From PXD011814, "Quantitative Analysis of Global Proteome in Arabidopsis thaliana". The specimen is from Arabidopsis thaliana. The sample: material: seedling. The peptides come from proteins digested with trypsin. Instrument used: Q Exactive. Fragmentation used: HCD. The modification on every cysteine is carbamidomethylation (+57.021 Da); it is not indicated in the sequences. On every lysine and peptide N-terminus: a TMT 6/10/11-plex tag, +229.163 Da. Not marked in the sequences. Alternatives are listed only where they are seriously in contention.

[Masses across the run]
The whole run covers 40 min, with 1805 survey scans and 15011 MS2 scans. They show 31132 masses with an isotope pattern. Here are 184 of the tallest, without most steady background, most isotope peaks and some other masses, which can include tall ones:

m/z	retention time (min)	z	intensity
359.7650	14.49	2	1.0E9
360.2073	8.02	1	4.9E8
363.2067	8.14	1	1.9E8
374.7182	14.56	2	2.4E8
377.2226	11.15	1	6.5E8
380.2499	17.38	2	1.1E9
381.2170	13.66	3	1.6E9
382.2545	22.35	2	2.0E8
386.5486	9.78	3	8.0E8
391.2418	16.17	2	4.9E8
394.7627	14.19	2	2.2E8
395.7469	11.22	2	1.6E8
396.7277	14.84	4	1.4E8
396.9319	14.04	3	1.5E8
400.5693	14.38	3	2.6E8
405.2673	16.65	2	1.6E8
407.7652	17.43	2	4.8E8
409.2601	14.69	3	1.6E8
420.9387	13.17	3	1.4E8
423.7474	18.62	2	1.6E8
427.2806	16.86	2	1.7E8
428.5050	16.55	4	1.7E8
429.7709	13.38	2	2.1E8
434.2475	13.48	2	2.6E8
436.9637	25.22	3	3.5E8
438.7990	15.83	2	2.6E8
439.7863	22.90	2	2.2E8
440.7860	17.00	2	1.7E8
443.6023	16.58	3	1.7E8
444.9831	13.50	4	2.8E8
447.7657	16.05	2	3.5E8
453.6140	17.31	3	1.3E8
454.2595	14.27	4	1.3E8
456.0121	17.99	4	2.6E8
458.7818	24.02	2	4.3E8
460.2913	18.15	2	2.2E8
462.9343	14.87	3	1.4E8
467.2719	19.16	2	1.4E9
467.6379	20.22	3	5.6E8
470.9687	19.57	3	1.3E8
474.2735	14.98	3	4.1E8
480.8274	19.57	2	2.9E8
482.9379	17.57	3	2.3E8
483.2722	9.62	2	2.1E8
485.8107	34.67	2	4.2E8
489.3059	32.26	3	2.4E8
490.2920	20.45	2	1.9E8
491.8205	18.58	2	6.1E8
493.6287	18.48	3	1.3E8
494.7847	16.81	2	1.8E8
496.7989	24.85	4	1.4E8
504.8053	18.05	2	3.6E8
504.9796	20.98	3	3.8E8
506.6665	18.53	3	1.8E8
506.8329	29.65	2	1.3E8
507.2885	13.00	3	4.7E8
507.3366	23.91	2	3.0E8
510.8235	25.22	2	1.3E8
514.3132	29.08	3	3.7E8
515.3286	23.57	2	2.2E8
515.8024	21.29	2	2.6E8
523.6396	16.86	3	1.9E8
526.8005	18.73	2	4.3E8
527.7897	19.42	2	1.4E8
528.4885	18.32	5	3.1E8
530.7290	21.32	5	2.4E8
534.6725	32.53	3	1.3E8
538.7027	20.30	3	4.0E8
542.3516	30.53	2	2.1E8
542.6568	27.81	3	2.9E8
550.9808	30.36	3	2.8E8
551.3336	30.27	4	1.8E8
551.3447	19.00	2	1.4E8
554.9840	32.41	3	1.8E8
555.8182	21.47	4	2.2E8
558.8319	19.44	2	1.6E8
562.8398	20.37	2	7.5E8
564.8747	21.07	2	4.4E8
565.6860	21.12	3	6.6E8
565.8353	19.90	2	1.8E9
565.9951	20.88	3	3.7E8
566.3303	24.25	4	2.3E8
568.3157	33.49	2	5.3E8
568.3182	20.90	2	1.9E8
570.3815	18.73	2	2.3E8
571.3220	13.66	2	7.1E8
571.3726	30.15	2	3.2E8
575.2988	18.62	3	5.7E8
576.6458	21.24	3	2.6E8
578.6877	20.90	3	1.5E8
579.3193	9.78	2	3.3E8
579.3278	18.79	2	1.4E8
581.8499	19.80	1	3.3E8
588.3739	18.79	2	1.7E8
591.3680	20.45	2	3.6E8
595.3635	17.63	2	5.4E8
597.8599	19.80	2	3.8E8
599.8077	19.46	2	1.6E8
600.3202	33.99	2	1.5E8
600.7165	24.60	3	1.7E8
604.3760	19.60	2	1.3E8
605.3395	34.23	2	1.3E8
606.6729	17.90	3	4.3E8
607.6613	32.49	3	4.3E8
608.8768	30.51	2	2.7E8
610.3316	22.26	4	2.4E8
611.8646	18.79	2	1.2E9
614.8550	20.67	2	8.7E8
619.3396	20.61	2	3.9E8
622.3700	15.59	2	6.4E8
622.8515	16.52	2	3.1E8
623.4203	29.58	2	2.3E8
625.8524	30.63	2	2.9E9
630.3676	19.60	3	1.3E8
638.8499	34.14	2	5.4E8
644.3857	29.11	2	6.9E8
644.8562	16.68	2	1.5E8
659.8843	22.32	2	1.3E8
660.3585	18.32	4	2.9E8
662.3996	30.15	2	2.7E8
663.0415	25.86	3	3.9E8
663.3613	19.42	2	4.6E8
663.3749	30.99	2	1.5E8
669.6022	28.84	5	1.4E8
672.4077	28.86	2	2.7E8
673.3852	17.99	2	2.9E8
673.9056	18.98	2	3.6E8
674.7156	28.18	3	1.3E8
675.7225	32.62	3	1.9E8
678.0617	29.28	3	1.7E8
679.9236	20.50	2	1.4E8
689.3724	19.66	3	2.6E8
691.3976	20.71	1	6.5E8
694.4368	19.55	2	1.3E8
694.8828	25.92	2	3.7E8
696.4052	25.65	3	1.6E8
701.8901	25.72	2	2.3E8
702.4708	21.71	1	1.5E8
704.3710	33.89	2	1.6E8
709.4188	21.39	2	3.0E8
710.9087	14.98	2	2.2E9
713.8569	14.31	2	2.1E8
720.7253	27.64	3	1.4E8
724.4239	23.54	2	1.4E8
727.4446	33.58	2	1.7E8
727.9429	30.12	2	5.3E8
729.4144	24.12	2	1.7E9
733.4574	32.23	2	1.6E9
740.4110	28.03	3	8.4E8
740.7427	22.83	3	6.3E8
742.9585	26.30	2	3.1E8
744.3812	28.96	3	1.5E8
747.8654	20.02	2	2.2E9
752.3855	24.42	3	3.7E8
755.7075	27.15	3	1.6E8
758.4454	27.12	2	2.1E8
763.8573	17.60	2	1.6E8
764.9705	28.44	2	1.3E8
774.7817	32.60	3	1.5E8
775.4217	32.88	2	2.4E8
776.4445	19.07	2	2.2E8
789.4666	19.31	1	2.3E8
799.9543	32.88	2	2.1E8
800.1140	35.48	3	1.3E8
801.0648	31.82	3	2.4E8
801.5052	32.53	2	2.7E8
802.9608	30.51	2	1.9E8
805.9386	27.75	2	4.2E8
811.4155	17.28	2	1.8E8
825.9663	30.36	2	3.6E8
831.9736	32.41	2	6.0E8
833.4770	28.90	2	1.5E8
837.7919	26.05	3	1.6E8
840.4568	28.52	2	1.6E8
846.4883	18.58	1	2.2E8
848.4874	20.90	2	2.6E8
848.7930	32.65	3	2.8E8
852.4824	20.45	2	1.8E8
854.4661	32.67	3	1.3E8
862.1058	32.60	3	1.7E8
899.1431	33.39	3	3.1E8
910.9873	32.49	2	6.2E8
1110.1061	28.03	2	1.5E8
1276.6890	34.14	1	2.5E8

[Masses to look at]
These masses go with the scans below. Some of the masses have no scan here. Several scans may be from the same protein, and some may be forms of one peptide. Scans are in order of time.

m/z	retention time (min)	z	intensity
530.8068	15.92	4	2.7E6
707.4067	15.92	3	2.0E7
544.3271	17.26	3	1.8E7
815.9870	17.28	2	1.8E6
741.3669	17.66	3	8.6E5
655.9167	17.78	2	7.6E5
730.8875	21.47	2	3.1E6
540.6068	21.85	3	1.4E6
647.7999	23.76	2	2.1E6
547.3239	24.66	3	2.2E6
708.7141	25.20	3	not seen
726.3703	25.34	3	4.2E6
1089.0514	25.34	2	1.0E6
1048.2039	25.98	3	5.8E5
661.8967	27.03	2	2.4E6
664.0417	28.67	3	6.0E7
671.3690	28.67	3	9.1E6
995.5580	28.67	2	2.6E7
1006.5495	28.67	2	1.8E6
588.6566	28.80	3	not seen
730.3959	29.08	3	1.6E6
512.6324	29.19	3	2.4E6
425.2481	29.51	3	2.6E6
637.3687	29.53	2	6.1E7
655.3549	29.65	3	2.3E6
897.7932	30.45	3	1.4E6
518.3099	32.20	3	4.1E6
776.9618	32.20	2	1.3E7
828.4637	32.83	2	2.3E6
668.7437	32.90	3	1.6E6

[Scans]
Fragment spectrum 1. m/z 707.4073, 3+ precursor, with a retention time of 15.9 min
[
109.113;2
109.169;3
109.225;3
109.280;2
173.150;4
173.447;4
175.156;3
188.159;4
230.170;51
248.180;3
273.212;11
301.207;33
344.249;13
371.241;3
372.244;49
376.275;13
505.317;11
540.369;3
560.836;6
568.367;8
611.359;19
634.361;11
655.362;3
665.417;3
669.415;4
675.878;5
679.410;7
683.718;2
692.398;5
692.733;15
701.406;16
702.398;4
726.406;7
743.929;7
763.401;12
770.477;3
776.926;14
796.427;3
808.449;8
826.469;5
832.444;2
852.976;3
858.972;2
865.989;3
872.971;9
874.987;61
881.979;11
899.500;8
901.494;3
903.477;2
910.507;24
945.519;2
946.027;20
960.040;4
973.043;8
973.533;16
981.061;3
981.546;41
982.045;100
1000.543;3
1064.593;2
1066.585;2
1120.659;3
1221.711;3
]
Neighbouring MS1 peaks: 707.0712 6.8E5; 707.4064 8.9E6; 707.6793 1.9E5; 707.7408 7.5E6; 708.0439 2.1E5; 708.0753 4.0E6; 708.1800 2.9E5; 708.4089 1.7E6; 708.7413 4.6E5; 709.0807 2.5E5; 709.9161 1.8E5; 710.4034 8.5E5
Possible identities:
1) AAPVTTETKEEEK (99%)
Protein: Patellin-2 (PATL2, Q56ZI2)
Fragment assignments: {"y1": 376.275, "y2": 505.317, "y3": 634.361, "y4": 763.401, "y5": 1120.659, "y5^2": 560.836, "y6": 1221.711, "y6^2": 611.359, "y7^2": 675.878, "y8^2": 726.406, "y9^2": 776.926, "y10^2": 826.469, "y11^2": 874.987, "y12^2": 910.507, "b1": 301.207, "b2": 372.244, "b4": 568.367, "b5": 669.415, "b7": 899.500, "b8": 1000.543, "b9^2": 679.410, "b10^2": 743.929, "b11^2": 808.449, "b12^2": 872.971, "y11-18^2": 865.989, "y12-18^2": 901.494, "a1": 273.212, "a2": 344.249, "a4": 540.369, "precursor-18^3": 701.406, "tag ion": 230.170}

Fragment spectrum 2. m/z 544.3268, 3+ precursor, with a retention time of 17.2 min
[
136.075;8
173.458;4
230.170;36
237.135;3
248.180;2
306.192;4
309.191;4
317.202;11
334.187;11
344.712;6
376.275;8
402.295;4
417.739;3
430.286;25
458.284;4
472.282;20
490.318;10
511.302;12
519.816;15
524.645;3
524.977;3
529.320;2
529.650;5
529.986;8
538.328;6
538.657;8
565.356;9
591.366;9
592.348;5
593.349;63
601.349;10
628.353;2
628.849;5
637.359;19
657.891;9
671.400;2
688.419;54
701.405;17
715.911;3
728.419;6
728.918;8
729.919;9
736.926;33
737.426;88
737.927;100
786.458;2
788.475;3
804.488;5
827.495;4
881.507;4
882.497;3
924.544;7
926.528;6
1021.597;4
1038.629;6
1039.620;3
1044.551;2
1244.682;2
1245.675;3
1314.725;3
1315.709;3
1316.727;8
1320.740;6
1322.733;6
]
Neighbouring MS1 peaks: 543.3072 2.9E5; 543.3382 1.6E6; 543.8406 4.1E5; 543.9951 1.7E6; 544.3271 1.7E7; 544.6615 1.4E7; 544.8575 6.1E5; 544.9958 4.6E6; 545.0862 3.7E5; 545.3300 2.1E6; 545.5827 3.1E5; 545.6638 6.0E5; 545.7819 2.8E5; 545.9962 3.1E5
Possible identities:
1) SLYPPRPTNK (99%)
Protein: Protein DUF642 L-GALACTONO-1,4-LACTONE-RESPONSIVE GENE 2 (DGR2, Q94F20)
Fragment assignments: {"y1": 376.275, "y2": 490.318, "y3": 591.366, "y4": 688.419, "y4^2": 344.712, "y7": 1038.629, "y7^2": 519.816, "y8^2": 601.349, "y9^2": 657.891, "b1": 317.202, "b2": 430.286, "b3": 593.349, "b6^2": 472.282, "b9^2": 628.353, "y5-17": 827.495, "y6-17": 924.544, "y7-17": 1021.597, "y7-17^2": 511.302, "y8-18^2": 592.348, "b6-17": 926.528, "a2": 402.295, "a3": 565.356, "precursor-18^3": 538.328, "precursor-17^3": 538.657, "Y immonium": 136.075, "tag ion": 230.170}

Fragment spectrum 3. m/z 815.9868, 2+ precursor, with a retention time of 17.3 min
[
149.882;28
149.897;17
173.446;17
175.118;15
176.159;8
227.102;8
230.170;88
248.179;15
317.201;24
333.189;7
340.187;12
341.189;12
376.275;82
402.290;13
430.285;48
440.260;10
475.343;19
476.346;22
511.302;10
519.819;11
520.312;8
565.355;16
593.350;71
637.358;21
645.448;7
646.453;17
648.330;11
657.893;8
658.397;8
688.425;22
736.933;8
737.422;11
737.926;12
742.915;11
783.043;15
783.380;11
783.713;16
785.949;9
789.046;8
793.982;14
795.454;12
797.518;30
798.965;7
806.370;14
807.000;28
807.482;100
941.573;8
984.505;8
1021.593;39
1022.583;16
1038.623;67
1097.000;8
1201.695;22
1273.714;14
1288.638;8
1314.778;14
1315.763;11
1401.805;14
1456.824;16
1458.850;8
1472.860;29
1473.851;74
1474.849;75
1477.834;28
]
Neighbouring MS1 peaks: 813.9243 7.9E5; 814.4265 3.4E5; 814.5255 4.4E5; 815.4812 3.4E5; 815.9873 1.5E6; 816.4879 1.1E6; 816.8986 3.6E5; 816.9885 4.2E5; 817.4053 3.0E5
The same neutral mass as scan 2, in a different charge state and at about the same time. Shared peaks include scan 2's b1, b2, b3, y1, y4, y7, y7^2 and y9^2.
Possible identities:
1) SLYPPRPTNK (99%)
Protein: Protein DUF642 L-GALACTONO-1,4-LACTONE-RESPONSIVE GENE 2 (DGR2, Q94F20)
Fragment assignments: {"y1": 376.275, "y4": 688.425, "y6": 941.573, "y7": 1038.623, "y7^2": 519.819, "y8": 1201.695, "y9": 1314.778, "y9^2": 657.893, "b1": 317.201, "b2": 430.285, "b3": 593.350, "y7-17": 1021.593, "y7-17^2": 511.302, "b7-18": 1022.583, "a2": 402.290, "a3": 565.355, "precursor-17^2": 807.482, "tag ion": 230.170, "y9^2+i": 658.397}

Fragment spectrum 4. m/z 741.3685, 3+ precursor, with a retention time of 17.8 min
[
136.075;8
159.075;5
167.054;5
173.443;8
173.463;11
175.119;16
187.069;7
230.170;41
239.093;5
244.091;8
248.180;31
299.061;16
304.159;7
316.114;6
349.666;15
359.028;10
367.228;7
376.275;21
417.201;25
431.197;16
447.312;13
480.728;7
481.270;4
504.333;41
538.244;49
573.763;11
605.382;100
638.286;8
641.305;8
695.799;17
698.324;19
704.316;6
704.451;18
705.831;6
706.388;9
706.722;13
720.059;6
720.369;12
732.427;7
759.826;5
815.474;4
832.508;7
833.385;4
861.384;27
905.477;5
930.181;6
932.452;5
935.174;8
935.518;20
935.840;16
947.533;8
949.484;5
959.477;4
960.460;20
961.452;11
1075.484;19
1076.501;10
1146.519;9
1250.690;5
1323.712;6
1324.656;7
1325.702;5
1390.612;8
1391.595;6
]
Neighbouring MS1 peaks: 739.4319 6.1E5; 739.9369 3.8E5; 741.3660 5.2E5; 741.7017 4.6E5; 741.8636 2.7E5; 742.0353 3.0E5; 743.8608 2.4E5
Possible identities:
1) HNCGYVDAEDQVTGAK (99%)
Protein: Dipeptidyl peptidase IV-like protein (MOP9.8, Q9FNF6)
Fragment assignments: {"y1": 376.275, "y2": 447.312, "y3": 504.333, "y4": 605.382, "y5": 704.451, "y6": 832.508, "y7": 947.533, "b1": 367.228, "b2": 481.270, "b3": 641.305, "b4": 698.324, "b4^2": 349.666, "b5": 861.384, "b5^2": 431.197, "b6": 960.460, "b6^2": 480.728, "b7": 1075.484, "b7^2": 538.244, "b8": 1146.519, "b8^2": 573.763, "b9^2": 638.286, "b10^2": 695.799, "b11^2": 759.826, "y6-17": 815.474, "internal-TG": 159.075, "internal-DA": 187.069, "internal-DQ": 244.091, "internal-DAE": 316.114, "Y immonium": 136.075, "tag ion": 230.170}

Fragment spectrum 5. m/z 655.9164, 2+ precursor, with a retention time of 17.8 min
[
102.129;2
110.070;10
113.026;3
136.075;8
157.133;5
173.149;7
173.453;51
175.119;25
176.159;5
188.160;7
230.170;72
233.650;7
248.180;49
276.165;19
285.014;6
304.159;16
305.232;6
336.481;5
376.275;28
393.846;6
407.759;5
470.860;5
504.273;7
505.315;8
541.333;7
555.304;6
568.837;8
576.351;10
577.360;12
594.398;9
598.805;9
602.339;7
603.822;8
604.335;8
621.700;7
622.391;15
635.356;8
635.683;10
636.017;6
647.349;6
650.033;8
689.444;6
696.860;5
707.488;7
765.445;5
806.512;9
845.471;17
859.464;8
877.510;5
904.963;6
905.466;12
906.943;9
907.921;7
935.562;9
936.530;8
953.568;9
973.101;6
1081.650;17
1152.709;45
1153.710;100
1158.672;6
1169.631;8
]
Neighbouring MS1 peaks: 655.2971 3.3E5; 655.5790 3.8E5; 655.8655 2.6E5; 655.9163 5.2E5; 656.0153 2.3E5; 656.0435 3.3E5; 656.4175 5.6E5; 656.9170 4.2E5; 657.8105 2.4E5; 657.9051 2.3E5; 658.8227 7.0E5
Possible identities:
1) HRVLAEK (45%)
Protein: Glutamate receptor 1.1 (GLR1.1, Q9M8W7), if the peptide is right
Fragment assignments: {"y1": 376.275, "y2": 505.315, "y3": 576.351, "y4": 689.444, "b3": 622.391, "b5": 806.512, "b6": 935.562, "a3": 594.398, "H immonium": 110.070, "tag ion": 230.170}

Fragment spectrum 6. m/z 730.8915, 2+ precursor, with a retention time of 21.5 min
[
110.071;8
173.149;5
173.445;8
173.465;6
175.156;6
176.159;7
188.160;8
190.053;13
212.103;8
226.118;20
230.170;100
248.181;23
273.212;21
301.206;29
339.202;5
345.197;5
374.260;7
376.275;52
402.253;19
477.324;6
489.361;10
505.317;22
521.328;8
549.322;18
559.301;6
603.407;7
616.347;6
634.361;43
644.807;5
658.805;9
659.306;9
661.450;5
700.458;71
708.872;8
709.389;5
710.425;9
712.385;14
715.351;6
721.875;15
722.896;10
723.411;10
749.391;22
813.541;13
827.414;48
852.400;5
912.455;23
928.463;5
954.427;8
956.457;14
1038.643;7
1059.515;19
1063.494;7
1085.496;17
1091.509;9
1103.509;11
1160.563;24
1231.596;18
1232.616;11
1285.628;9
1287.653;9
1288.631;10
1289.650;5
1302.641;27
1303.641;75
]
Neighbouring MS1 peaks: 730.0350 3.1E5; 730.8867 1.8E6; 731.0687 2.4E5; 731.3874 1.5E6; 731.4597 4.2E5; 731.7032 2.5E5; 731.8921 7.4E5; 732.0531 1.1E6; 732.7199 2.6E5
Possible identities:
1) ATFYDEEK (90%)
Protein: DNA-damage-repair/toleration protein 111 (DRT111, P42698)
Fragment assignments: {"y1": 376.275, "y2": 505.317, "y3": 634.361, "y4": 749.391, "y5": 912.455, "y6": 1059.515, "y7": 1160.563, "b1": 301.206, "b2": 402.253, "b3": 549.322, "b4": 712.385, "b5": 827.414, "b6": 956.457, "b7": 1085.496, "y3-18": 616.347, "a1": 273.212, "a2": 374.260, "a3": 521.328, "a6": 928.463, "precursor-18^2": 721.875, "tag ion": 230.170}

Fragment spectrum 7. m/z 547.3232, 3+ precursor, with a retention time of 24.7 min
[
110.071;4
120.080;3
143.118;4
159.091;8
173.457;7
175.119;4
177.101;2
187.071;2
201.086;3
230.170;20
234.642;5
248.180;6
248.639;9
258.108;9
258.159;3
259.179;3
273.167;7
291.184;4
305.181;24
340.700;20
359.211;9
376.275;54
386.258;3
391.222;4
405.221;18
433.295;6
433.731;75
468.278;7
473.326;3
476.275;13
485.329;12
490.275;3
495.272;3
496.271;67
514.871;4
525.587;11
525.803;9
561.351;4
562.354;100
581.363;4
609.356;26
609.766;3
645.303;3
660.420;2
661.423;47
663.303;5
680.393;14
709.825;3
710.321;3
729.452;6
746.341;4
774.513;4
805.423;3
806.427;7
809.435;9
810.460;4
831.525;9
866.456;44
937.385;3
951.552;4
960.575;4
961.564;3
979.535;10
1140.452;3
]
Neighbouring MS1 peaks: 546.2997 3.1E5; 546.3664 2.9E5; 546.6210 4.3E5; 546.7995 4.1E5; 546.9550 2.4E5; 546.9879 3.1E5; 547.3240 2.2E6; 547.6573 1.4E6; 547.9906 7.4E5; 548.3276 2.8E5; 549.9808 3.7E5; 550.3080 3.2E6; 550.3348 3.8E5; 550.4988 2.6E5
Possible identities:
1) EHLAEGIVWK (99%)
Protein: Beta-galactosidase (AN1_LOCUS14300, A0A654FBC0)
Fragment assignments: {"y1": 376.275, "y2": 562.354, "y3": 661.423, "y4": 774.513, "y5": 831.525, "y6": 960.575, "b1": 359.211, "b2": 496.271, "b2^2": 248.639, "b3": 609.356, "b3^2": 305.181, "b4": 680.393, "b4^2": 340.700, "b5": 809.435, "b5^2": 405.221, "b6": 866.456, "b6^2": 433.731, "b7": 979.535, "b7^2": 490.275, "y2-17^2": 273.167, "a2": 468.278, "a3": 581.363, "internal-EG": 187.071, "internal-AE": 201.086, "internal-AEG": 258.108, "H immonium": 110.071, "W immonium": 159.091, "tag ion": 230.170}

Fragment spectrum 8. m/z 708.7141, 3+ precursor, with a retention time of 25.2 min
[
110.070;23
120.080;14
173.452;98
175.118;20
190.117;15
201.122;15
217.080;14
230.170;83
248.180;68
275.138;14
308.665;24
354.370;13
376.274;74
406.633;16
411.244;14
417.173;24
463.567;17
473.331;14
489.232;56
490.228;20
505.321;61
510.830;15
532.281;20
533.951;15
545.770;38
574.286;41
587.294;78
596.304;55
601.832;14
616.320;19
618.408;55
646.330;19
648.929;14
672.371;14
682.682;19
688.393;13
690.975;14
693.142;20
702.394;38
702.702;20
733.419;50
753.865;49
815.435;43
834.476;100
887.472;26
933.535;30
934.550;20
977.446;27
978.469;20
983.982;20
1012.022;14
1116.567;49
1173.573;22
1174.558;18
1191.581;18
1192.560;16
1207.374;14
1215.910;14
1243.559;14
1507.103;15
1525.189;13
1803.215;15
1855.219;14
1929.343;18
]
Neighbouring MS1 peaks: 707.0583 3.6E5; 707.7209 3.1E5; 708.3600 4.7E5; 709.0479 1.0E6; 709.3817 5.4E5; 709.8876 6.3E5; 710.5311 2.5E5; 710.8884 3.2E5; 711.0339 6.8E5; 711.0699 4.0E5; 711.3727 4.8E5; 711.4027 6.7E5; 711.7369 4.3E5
Possible identities:
1) RN[Deamidated]DTMELTVTDIEK (98%)
Protein: ATP synthase subunit delta, chloroplastic (ATPD, Q9SSS9)
Fragment assignments: {"y1": 376.274, "y2": 505.321, "y3": 618.408, "y4": 733.419, "y5": 834.476, "y6": 933.535, "b3": 616.320, "b3^2": 308.665, "b6": 977.446, "b6^2": 489.232, "b7^2": 545.770, "b8": 1191.581, "b8^2": 596.304, "b11^2": 753.865, "b8-18": 1173.573, "b8-17": 1174.558, "b8-18^2": 587.294, "precursor-18^3": 702.702, "internal-TV": 201.122, "internal-DT": 217.080, "tag ion": 230.170}

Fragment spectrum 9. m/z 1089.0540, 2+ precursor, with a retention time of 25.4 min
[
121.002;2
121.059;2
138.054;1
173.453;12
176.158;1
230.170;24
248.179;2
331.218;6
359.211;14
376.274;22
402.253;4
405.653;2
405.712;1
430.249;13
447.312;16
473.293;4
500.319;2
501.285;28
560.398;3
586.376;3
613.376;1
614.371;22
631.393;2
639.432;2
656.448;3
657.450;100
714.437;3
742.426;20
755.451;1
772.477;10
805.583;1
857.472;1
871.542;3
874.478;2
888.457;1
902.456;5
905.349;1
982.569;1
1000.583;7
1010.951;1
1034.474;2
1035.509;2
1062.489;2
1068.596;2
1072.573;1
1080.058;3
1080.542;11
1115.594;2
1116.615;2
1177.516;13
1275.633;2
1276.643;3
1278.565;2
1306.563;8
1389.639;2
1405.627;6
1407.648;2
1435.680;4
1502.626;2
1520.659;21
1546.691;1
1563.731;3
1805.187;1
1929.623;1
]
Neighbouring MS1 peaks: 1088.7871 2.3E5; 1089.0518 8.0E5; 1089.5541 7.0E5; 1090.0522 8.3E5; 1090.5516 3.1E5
Possible identities:
1) EAALQCCDEVDPLAK (99%)
Protein: Bifunctional 3-dehydroquinate dehydratase/shikimate dehydrogenase, chloroplastic (EMB3004, Q9SQT8)
Fragment assignments: {"y1": 376.274, "y2": 447.312, "y3": 560.398, "y4": 657.450, "y5": 772.477, "y6": 871.542, "y7": 1000.583, "y9": 1275.633, "y10": 1435.680, "y11": 1563.731, "b1": 359.211, "b2": 430.249, "b3": 501.285, "b4": 614.371, "b5": 742.426, "b6": 902.456, "b7": 1062.489, "b8": 1177.516, "b9": 1306.563, "b10": 1405.627, "b11": 1520.659, "y5-17": 755.451, "y7-18": 982.569, "y11-17": 1546.691, "b11-18": 1502.626, "a1": 331.218, "a2": 402.253, "a3": 473.293, "a4": 586.376, "a5": 714.437, "a9": 1278.565, "precursor-18^2": 1080.058, "precursor-17^2": 1080.542, "tag ion": 230.170, "y9+i": 1276.643}

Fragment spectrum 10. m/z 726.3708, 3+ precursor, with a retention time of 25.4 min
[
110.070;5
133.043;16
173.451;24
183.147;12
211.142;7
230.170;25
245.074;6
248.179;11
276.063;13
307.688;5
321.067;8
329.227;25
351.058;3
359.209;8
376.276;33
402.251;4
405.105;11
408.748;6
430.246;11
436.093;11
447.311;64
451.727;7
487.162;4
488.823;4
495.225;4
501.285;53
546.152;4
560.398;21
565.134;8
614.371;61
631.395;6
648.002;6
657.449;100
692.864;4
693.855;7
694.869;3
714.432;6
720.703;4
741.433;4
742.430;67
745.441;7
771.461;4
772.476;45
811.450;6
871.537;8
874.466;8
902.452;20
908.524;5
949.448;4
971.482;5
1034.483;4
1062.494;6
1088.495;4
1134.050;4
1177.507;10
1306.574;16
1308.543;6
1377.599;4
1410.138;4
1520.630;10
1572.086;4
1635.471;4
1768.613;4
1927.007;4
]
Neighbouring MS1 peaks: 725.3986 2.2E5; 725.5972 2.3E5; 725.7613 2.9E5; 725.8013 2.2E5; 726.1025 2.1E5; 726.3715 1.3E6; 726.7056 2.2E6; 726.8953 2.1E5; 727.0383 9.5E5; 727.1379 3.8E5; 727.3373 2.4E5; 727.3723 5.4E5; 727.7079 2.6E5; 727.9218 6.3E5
The same neutral mass as scan 9, at another charge and at about the same time. Recurring here: that scan's b9, b11, y1, y2, y3, y4, y5 and y6.
Possible identities:
1) EAALQCCDEVDPLAK (99%)
Protein: Bifunctional 3-dehydroquinate dehydratase/shikimate dehydrogenase, chloroplastic (EMB3004, Q9SQT8)
Fragment assignments: {"y1": 376.276, "y2": 447.311, "y3": 560.398, "y4": 657.449, "y4^2": 329.227, "y5": 772.476, "y6": 871.537, "b1": 359.209, "b2": 430.246, "b3": 501.285, "b4": 614.371, "b5": 742.430, "b6": 902.452, "b7": 1062.494, "b8": 1177.507, "b9": 1306.574, "b11": 1520.630, "a2": 402.251, "a5": 714.432, "a6": 874.466, "precursor-17^3": 720.703, "internal-PL-28": 183.147, "internal-PL": 211.142, "internal-DE": 245.074, "internal-CD": 276.063, "internal-CC": 321.067, "internal-CDE": 405.105, "internal-CCD": 436.093, "internal-CCDE": 565.134, "C(cam) immonium": 133.043, "tag ion": 230.170}

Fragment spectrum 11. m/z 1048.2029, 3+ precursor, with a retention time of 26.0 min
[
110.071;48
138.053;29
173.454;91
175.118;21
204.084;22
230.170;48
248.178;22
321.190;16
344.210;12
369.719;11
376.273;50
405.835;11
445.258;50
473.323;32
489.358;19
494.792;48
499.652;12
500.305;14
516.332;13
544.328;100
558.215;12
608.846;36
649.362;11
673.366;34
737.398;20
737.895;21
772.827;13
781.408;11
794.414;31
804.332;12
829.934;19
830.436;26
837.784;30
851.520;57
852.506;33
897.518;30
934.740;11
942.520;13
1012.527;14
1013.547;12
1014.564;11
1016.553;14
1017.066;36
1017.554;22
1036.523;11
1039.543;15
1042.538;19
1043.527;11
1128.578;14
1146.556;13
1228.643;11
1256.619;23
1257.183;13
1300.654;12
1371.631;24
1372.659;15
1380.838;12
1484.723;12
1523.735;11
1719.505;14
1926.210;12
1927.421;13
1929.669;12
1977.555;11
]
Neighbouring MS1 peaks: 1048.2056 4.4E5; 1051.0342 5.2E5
Possible identities:
1) NTVPPIHIDQENAIDEDDSSYALK (99%)
Protein: Ran-binding protein M homolog (RANBPM, F4HYD7)
Fragment assignments: {"y1": 376.273, "y2": 489.358, "y6": 897.518, "y7": 1012.527, "y9": 1256.619, "y10": 1371.631, "y11": 1484.723, "y18^2": 1146.556, "b1": 344.210, "b2": 445.258, "b3": 544.328, "b6": 851.520, "b7^2": 494.792, "b9^2": 608.846, "b11^2": 737.398, "b12^2": 794.414, "b13^2": 829.934, "a3": 516.332, "precursor-17^3": 1042.538, "internal-PPIHID": 673.366, "H immonium": 110.071, "tag ion": 230.170, "b11^2+i": 737.895, "b13^2+i": 830.436}

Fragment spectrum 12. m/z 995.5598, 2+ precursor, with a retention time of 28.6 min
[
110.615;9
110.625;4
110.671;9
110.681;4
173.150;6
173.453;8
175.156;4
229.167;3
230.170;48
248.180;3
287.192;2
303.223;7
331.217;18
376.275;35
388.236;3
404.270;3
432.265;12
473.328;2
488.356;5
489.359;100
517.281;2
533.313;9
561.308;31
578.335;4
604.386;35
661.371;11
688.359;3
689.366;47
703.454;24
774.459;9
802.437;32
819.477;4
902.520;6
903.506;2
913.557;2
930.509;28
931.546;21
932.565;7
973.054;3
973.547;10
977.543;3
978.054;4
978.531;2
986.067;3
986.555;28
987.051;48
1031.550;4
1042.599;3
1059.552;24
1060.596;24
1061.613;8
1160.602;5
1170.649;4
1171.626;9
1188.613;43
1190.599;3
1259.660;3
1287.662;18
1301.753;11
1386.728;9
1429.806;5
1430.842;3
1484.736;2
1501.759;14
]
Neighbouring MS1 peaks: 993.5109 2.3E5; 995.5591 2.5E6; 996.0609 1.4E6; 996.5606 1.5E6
Possible identities:
1) TTEQLQEEVVDLK (99%)
Protein: Large ribosomal subunit protein uL29c (RPL29, Q9FJP3)
Fragment assignments: {"y1": 376.275, "y2": 489.359, "y3": 604.386, "y4": 703.454, "y9": 1301.753, "y10": 1429.806, "b1": 331.217, "b2": 432.265, "b3": 561.308, "b4": 689.366, "b6": 930.509, "b7": 1059.552, "b9": 1287.662, "b10": 1386.728, "b11": 1501.759, "y6-18": 913.557, "y7-18": 1042.599, "y8-18": 1170.649, "b11-17": 1484.736, "a1": 303.223, "a2": 404.270, "a3": 533.313, "a4": 661.371, "a6": 902.520, "a7": 1031.550, "a9": 1259.660, "precursor-18^2": 986.555, "precursor-17^2": 987.051, "tag ion": 230.170}

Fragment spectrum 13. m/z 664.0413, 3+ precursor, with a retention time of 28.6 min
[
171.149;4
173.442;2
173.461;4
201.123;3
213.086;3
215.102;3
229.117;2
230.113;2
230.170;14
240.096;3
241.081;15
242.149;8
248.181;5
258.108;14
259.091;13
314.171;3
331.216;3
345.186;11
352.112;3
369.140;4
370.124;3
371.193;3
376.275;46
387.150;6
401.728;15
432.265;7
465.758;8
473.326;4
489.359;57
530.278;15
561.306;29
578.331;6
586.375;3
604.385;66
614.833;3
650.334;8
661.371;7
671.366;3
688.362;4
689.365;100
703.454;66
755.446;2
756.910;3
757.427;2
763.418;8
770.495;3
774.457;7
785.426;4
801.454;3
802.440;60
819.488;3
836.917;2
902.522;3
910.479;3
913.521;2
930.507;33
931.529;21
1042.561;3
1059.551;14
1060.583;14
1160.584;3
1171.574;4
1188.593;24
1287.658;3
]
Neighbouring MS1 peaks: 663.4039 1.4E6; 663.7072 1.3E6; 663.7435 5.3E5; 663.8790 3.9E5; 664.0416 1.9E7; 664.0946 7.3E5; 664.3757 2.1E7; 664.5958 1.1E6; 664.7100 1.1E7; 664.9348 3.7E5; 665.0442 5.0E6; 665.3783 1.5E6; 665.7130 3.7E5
Same neutral mass as scan 12, at another charge and at about the same time. The peaks in common include that scan's b4, b6, b7, b9, y1, y2, y3 and y4.
Possible identities:
1) TTEQLQEEVVDLK (99%)
Protein: Large ribosomal subunit protein uL29c (RPL29, Q9FJP3)
Fragment assignments: {"y1": 376.275, "y2": 489.359, "y3": 604.385, "y4": 703.454, "b1": 331.216, "b2": 432.265, "b3": 561.306, "b4": 689.365, "b6": 930.507, "b7": 1059.551, "b8": 1188.593, "b9": 1287.658, "y3-18": 586.375, "b5-17": 785.426, "b8-17": 1171.574, "a4": 661.371, "internal-EV-28": 201.123, "internal-VD": 215.102, "internal-EV": 229.117, "internal-EQ-28": 230.113, "internal-EQ-18": 240.096, "internal-EE-18": 241.081, "internal-QL": 242.149, "internal-EQ": 258.108, "internal-EE": 259.091, "internal-VVD": 314.171, "internal-QEE-18": 369.140, "internal-EQL": 371.193, "internal-QEE": 387.150, "tag ion": 230.170}

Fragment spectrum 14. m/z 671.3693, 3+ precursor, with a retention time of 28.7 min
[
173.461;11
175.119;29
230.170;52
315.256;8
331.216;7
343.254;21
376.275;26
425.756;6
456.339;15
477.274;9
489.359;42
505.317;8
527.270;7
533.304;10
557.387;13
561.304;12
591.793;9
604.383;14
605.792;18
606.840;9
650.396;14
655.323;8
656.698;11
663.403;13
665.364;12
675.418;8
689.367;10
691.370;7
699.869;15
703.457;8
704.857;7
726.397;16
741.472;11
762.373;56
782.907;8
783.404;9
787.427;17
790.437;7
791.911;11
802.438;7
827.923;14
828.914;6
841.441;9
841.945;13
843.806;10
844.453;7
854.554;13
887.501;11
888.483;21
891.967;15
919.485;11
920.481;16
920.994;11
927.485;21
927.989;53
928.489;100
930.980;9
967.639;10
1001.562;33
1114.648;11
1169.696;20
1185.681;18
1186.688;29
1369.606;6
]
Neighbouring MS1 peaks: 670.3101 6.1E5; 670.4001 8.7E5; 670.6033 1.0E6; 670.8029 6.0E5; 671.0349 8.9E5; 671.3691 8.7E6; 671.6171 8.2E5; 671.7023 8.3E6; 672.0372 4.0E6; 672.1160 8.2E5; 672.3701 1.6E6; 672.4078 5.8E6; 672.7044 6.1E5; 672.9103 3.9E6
Against scan 12, the neutral mass is about 21.98 Da heavier. Recurring here: that scan's b1, b3, b4, y1, y2, y3 and y4.
Possible identities:
1) TTEQLQEEVVDLK plus a sodium ion in place of a proton (+21.982 Da), site not determined (90%)
Protein: Large ribosomal subunit protein uL29c (RPL29, Q9FJP3)
Fragment assignments: {"y1": 376.275, "y2": 489.359, "y3": 604.383, "y4": 703.457, "y6^2": 477.274, "y10^2": 726.397, "y12^2": 841.441, "b1": 331.216, "b3": 561.304, "b4": 689.367, "b5": 802.438, "a3": 533.304, "precursor-18^3": 665.364, "tag ion": 230.170, "y12^2+i": 841.945}

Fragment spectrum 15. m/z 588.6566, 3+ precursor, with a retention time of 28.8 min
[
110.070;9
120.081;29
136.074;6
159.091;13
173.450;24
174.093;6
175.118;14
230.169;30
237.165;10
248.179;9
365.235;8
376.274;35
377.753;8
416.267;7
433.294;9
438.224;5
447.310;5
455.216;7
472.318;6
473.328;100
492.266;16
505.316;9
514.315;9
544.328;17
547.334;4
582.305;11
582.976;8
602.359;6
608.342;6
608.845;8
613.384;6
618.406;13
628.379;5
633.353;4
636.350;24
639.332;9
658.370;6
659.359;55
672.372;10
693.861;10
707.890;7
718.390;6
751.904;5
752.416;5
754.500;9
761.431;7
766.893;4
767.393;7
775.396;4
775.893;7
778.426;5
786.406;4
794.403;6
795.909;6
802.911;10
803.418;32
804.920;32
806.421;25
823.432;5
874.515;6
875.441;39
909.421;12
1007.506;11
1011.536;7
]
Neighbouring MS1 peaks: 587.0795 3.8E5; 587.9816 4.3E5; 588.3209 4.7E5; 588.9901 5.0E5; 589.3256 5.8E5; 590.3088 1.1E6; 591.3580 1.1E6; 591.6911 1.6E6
Possible identities: not identified

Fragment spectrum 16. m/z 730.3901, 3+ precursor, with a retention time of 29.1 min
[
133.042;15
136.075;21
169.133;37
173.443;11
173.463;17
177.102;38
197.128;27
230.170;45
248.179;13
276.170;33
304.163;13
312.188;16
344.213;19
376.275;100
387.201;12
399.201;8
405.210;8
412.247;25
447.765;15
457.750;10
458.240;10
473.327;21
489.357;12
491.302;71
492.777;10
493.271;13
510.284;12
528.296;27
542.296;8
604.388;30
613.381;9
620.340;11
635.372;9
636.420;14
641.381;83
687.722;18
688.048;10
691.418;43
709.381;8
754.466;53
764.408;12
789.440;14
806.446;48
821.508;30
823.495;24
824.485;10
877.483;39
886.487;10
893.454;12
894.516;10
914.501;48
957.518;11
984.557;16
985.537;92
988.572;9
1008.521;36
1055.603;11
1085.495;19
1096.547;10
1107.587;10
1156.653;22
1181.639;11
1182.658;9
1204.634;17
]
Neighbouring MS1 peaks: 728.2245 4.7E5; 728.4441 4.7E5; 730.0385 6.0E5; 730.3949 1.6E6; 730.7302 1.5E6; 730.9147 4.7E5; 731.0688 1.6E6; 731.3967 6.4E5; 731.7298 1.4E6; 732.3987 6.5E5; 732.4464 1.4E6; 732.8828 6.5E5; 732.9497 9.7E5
Possible identities:
1) NPSLICAPVMADSIDK (90%)
Protein: Bifunctional 3-dehydroquinate dehydratase/shikimate dehydrogenase, chloroplastic (EMB3004, Q9SQT8)
Fragment assignments: {"y1": 376.275, "y2": 491.302, "y3": 604.388, "y4": 691.418, "y5": 806.446, "y6": 877.483, "y7": 1008.521, "y8": 1107.587, "y9": 1204.634, "b1": 344.213, "b3": 528.296, "b4": 641.381, "b5": 754.466, "b6": 914.501, "b7": 985.537, "b3-18": 510.284, "internal-PV-28": 169.133, "internal-PV": 197.128, "internal-LICA": 458.240, "C(cam) immonium": 133.042, "tag ion": 230.170}

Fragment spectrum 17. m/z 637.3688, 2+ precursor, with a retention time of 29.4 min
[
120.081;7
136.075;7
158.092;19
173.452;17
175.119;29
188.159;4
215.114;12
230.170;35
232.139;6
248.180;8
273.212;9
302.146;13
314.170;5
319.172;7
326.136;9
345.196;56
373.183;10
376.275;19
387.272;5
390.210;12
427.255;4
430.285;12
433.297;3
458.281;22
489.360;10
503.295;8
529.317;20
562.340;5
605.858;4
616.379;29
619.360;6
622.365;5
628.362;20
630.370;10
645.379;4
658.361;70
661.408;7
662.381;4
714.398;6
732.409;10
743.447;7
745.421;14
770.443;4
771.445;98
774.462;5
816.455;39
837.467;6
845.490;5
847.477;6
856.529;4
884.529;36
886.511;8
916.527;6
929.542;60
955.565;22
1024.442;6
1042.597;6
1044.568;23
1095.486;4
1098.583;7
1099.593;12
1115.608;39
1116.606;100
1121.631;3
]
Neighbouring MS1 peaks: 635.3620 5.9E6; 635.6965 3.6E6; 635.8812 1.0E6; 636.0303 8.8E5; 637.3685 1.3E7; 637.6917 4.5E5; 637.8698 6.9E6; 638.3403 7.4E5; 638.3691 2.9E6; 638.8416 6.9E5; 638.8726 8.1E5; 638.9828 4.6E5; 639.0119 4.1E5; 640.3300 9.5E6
Possible identities:
1) DIAELIASGR (99%)
Protein: Large ribosomal subunit protein P2w (RPP2D, Q9LXM8)
Fragment assignments: {"y1": 175.119, "y2": 232.139, "y3": 319.172, "y4": 390.210, "y5": 503.295, "y6": 616.379, "y7": 745.421, "y8": 816.455, "y9": 929.542, "b1": 345.196, "b2": 458.281, "b3": 529.317, "b4": 658.361, "b5": 771.445, "b6": 884.529, "b7": 955.565, "b8": 1042.597, "y1-17": 158.092, "y2-17": 215.114, "y3-17": 302.146, "y4-17": 373.183, "a2": 430.285, "a4": 630.370, "a5": 743.447, "a6": 856.529, "precursor-18^2": 628.362, "internal-IAE": 314.170, "internal-IAEL": 427.255, "tag ion": 230.170}

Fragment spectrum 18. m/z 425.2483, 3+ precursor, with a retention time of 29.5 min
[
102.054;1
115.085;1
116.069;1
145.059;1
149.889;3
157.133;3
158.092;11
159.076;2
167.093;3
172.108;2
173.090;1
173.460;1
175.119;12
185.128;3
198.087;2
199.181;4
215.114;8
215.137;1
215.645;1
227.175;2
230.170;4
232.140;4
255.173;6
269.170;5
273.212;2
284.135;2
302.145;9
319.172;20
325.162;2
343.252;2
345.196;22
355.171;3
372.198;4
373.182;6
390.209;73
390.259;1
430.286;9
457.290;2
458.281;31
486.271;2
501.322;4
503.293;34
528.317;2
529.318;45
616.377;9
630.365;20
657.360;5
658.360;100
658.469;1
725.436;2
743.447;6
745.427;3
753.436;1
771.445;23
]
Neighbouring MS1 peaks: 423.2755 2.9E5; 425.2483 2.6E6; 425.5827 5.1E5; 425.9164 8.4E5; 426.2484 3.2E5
The same neutral mass as scan 17, in a different charge state and at about the same time. The peaks in common include that scan's b4, b5, y1, y2, y3, y4, y5 and y6.
Possible identities:
1) DIAELIASGR (99%)
Protein: Large ribosomal subunit protein P2w (RPP2D, Q9LXM8)
Fragment assignments: {"y1": 175.119, "y2": 232.140, "y3": 319.172, "y4": 390.209, "y5": 503.293, "y6": 616.377, "b1": 345.196, "b2": 458.281, "b3": 529.318, "b4": 658.360, "b5": 771.445, "y1-17": 158.092, "y2-17": 215.114, "y3-17": 302.145, "y4-18": 372.198, "y4-17": 373.182, "y5-17": 486.271, "b5-18": 753.436, "a2": 430.286, "a3": 501.322, "a4": 630.365, "a5": 743.447, "internal-SG": 145.059, "internal-IA-28": 157.133, "internal-AS": 159.076, "internal-IA": 185.128, "internal-LI-28": 199.181, "internal-LI": 227.175, "E immonium": 102.054, "tag ion": 230.170}

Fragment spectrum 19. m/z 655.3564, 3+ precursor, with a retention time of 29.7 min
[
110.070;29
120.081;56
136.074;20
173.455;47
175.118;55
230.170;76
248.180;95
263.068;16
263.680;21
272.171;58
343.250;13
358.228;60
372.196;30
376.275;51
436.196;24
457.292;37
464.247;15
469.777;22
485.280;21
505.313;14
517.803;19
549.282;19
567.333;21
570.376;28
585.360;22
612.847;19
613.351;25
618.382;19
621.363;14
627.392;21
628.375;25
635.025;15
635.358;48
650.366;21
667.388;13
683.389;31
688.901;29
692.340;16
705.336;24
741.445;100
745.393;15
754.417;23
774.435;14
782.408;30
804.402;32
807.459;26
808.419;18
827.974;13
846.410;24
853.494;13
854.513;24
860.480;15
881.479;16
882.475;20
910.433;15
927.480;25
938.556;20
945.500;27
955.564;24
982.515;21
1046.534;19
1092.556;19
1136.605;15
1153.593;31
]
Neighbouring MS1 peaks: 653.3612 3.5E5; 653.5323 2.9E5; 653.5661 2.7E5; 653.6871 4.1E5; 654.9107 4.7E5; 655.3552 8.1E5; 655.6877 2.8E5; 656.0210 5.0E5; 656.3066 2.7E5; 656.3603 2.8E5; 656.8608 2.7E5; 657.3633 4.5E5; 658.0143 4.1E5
Possible identities:
1) VQLGNITVDM[Oxidation]VIGGM[Oxidation]R (98%)
Protein: Citrate synthase 4, mitochondrial (CSY4, P20115)
Fragment assignments: {"y1": 175.118, "y4": 436.196, "y5": 549.282, "b2": 457.292, "b3": 570.376, "b4": 627.392, "b5": 741.445, "b6": 854.513, "b7": 955.564, "y4-64": 372.196, "y5-64": 485.280, "y8-64": 846.410, "y14-18^2": 745.393, "b7-17": 938.556, "precursor^2": 982.515, "tag ion": 230.170}

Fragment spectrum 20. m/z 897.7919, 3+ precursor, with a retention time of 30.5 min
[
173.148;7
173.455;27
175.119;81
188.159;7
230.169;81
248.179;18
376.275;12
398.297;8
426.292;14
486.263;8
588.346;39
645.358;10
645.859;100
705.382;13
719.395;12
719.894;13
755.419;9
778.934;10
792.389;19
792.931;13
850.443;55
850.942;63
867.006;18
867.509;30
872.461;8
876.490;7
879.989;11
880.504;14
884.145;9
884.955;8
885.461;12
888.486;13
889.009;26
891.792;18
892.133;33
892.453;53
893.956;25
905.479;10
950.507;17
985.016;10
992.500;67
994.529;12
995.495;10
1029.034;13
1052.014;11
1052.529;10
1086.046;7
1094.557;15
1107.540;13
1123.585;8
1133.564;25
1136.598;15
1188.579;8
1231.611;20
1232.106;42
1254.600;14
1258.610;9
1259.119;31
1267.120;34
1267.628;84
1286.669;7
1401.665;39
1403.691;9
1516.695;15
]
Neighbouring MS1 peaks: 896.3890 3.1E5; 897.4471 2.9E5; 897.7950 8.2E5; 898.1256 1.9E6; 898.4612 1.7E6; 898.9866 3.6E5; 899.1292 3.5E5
Possible identities:
1) PVYNKDDFFDSLSSNTIDR (99%)
Protein: Protein decapping 5 (DCP5, Q9C658)
Fragment assignments: {"y1": 175.119, "y7": 792.389, "y8": 905.479, "y9": 992.500, "y10": 1107.540, "y11": 1254.600, "y12": 1401.665, "y13": 1516.695, "y16^2": 1052.014, "y17^2": 1133.564, "b2": 426.292, "b6^2": 588.346, "b7^2": 645.859, "b8^2": 719.395, "b9^2": 792.931, "b10^2": 850.443, "b11^2": 893.956, "b12^2": 950.507, "b15^2": 1094.557, "b18^2": 1259.119, "y4-18": 486.263, "b11-18^2": 884.955, "b13-18^2": 985.016, "b14-17^2": 1029.034, "b15-17^2": 1086.046, "a2": 398.297, "precursor-18^3": 891.792, "precursor-17^3": 892.133, "tag ion": 230.169, "b8^2+i": 719.894, "b10^2+i": 850.942, "b11-18^2+i": 885.461}

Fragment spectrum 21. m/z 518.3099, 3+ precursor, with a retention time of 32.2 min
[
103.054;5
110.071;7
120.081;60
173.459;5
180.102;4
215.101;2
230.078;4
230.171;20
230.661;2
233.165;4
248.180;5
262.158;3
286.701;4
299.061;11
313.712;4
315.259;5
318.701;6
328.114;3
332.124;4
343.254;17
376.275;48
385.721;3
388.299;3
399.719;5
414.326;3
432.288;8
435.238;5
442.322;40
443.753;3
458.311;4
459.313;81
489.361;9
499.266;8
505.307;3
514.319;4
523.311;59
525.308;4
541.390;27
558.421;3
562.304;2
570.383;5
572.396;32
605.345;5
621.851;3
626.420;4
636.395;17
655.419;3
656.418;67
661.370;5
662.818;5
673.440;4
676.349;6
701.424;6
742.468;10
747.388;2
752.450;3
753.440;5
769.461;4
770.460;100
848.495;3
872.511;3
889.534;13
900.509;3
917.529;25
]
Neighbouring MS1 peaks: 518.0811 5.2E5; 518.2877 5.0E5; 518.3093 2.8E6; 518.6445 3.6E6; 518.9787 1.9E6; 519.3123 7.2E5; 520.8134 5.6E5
Possible identities:
1) LVVDNFLM[Oxidation]K (99%)
Protein: Isopentenyl-diphosphate Delta-isomerase I, chloroplastic (IPP1, Q38929) (or a close relative)
Fragment assignments: {"y1": 376.275, "y2": 523.311, "y2^2": 262.158, "y3": 636.395, "y3^2": 318.701, "b1": 343.254, "b2": 442.322, "b3": 541.390, "b4": 656.418, "b5": 770.460, "b6": 917.529, "y2-64": 459.313, "y3-64": 572.396, "y3-64^2": 286.701, "b5-18": 752.450, "b5-17": 753.440, "b6-17": 900.509, "a1": 315.259, "a2": 414.326, "a5": 742.468, "a6": 889.534, "internal-VD": 215.101, "internal-DN": 230.078, "F immonium": 120.081, "tag ion": 230.171}

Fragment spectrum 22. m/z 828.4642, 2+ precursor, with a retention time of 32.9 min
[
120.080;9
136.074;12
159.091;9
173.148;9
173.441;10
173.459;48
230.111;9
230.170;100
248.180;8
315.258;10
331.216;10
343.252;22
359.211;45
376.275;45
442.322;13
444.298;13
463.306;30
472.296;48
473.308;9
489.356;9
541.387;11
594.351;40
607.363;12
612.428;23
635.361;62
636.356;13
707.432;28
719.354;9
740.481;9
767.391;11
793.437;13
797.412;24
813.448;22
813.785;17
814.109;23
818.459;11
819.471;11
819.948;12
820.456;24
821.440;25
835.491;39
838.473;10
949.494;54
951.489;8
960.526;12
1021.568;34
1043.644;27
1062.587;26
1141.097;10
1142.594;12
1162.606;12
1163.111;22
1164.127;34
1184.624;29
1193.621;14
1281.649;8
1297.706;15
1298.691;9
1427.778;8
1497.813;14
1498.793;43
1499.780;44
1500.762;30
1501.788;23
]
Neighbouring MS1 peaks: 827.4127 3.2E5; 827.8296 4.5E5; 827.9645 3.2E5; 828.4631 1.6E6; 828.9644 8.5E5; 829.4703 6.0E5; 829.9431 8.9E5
Possible identities:
1) ELYWQIMSK (99%)
Protein: Bifunctional 3-dehydroquinate dehydratase/shikimate dehydrogenase, chloroplastic (EMB3004, Q9SQT8)
Fragment assignments: {"y1": 376.275, "y2": 463.306, "y3": 594.351, "y4": 707.432, "y5": 835.491, "y6": 1021.568, "y7": 1184.624, "y8": 1297.706, "b1": 359.211, "b2": 472.296, "b3": 635.361, "b4": 821.440, "b5": 949.494, "b6": 1062.587, "b7": 1193.621, "y5-17": 818.459, "a1": 331.216, "a2": 444.298, "a3": 607.363, "precursor-17^2": 819.948, "Y immonium": 136.074, "W immonium": 159.091, "tag ion": 230.170}

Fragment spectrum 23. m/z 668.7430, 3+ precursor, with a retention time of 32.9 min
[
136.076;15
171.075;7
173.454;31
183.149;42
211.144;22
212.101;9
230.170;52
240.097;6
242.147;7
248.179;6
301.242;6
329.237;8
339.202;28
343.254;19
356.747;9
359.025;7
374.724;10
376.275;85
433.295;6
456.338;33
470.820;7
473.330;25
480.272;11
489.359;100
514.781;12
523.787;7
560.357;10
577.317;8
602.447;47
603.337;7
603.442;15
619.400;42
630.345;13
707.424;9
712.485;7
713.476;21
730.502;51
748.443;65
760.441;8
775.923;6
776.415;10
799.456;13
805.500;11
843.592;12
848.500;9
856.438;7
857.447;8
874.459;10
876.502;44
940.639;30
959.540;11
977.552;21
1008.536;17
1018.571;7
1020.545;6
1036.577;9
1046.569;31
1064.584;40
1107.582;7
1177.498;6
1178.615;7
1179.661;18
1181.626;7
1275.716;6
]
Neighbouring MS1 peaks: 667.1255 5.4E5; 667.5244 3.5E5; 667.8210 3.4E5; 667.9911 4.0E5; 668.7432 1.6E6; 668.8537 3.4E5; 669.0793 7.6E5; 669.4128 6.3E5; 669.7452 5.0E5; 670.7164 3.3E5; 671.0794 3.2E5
Possible identities:
1) ILYEQTSPIQILK (99%)
Protein: Dipeptidyl peptidase IV-like protein (MOP9.8, Q9FNF6)
Fragment assignments: {"y1": 376.275, "y2": 489.359, "y3": 602.447, "y4": 730.502, "y5": 843.592, "y6": 940.639, "y6^2": 470.820, "b1": 343.254, "b2": 456.338, "b3": 619.400, "b4": 748.443, "b5": 876.502, "b6": 977.552, "b7": 1064.584, "y4-17": 713.476, "b6-18": 959.540, "b7-18": 1046.569, "internal-PI-28": 183.149, "internal-PI": 211.144, "internal-PIQ": 339.202, "Y immonium": 136.076, "tag ion": 230.170}

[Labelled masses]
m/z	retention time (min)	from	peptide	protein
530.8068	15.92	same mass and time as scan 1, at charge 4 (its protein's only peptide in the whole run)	AAPVTTETKEEEK	PATL2 (rests on one peptide)
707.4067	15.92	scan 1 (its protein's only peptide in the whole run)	AAPVTTETKEEEK	PATL2 (rests on one peptide)
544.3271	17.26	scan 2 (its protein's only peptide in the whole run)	SLYPPRPTNK	DGR2 (rests on one peptide)
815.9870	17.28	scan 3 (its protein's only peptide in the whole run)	SLYPPRPTNK	DGR2 (rests on one peptide)
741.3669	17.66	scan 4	HNCGYVDAEDQVTGAK	MOP9.8
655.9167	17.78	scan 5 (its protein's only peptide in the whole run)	HRVLAEK (only a guess)	GLR1.1, if the peptide is right (rests on one peptide)
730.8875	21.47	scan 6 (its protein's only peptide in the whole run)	ATFYDEEK	DRT111 (rests on one peptide)
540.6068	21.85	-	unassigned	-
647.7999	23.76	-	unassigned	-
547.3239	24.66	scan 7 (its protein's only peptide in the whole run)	EHLAEGIVWK	Beta-galactosidase (A0A654FBC0) (rests on one peptide)
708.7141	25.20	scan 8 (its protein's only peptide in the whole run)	RN[Deamidated]DTMELTVTDIEK	ATPD (rests on one peptide)
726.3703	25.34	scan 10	EAALQCCDEVDPLAK	EMB3004
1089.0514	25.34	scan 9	EAALQCCDEVDPLAK	EMB3004
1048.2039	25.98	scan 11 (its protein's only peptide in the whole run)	NTVPPIHIDQENAIDEDDSSYALK	RANBPM (rests on one peptide)
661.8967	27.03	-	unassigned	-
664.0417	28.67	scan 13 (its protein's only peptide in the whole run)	TTEQLQEEVVDLK	RPL29 (rests on one peptide)
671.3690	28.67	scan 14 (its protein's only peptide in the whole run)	TTEQLQEEVVDLK with a sodium ion in place of a proton (+21.982 Da) (unlocalised)	RPL29 (rests on one peptide)
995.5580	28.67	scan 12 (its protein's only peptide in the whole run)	TTEQLQEEVVDLK	RPL29 (rests on one peptide)
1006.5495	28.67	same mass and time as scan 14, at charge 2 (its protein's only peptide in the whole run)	TTEQLQEEVVDLK with a sodium ion in place of a proton (+21.982 Da); the site is not settled	RPL29 (rests on one peptide)
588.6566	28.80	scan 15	unassigned	-
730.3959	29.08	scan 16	NPSLICAPVMADSIDK	EMB3004
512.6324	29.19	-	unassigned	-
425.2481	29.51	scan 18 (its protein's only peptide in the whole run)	DIAELIASGR	RPP2D (rests on one peptide)
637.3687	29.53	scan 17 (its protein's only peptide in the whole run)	DIAELIASGR	RPP2D (rests on one peptide)
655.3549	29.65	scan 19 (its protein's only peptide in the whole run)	VQLGNITVDM[Oxidation]VIGGM[Oxidation]R	CSY4 (rests on one peptide)
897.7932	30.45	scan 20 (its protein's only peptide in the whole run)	PVYNKDDFFDSLSSNTIDR	DCP5 (rests on one peptide)
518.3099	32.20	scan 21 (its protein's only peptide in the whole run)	LVVDNFLM[Oxidation]K	IPP1 (or a close relative) (rests on one peptide)
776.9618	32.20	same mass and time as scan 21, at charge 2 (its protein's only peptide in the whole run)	LVVDNFLM[Oxidation]K	IPP1 (or a close relative) (rests on one peptide)
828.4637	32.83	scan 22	ELYWQIMSK	EMB3004
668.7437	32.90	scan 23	ILYEQTSPIQILK	MOP9.8

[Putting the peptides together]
- Scans 4 and 23: 2 peptides of Dipeptidyl peptidase IV-like protein (MOP9.8, Q9FNF6). These scans cover residues 473-485 and 581-596 of its 746 residues.
- Scans 9, 10, 16 and 22: 3 peptides of Bifunctional 3-dehydroquinate dehydratase/shikimate dehydrogenase, chloroplastic (EMB3004, Q9SQT8). These scans cover residues 92-107, 386-400 and 594-602 of its 603 residues.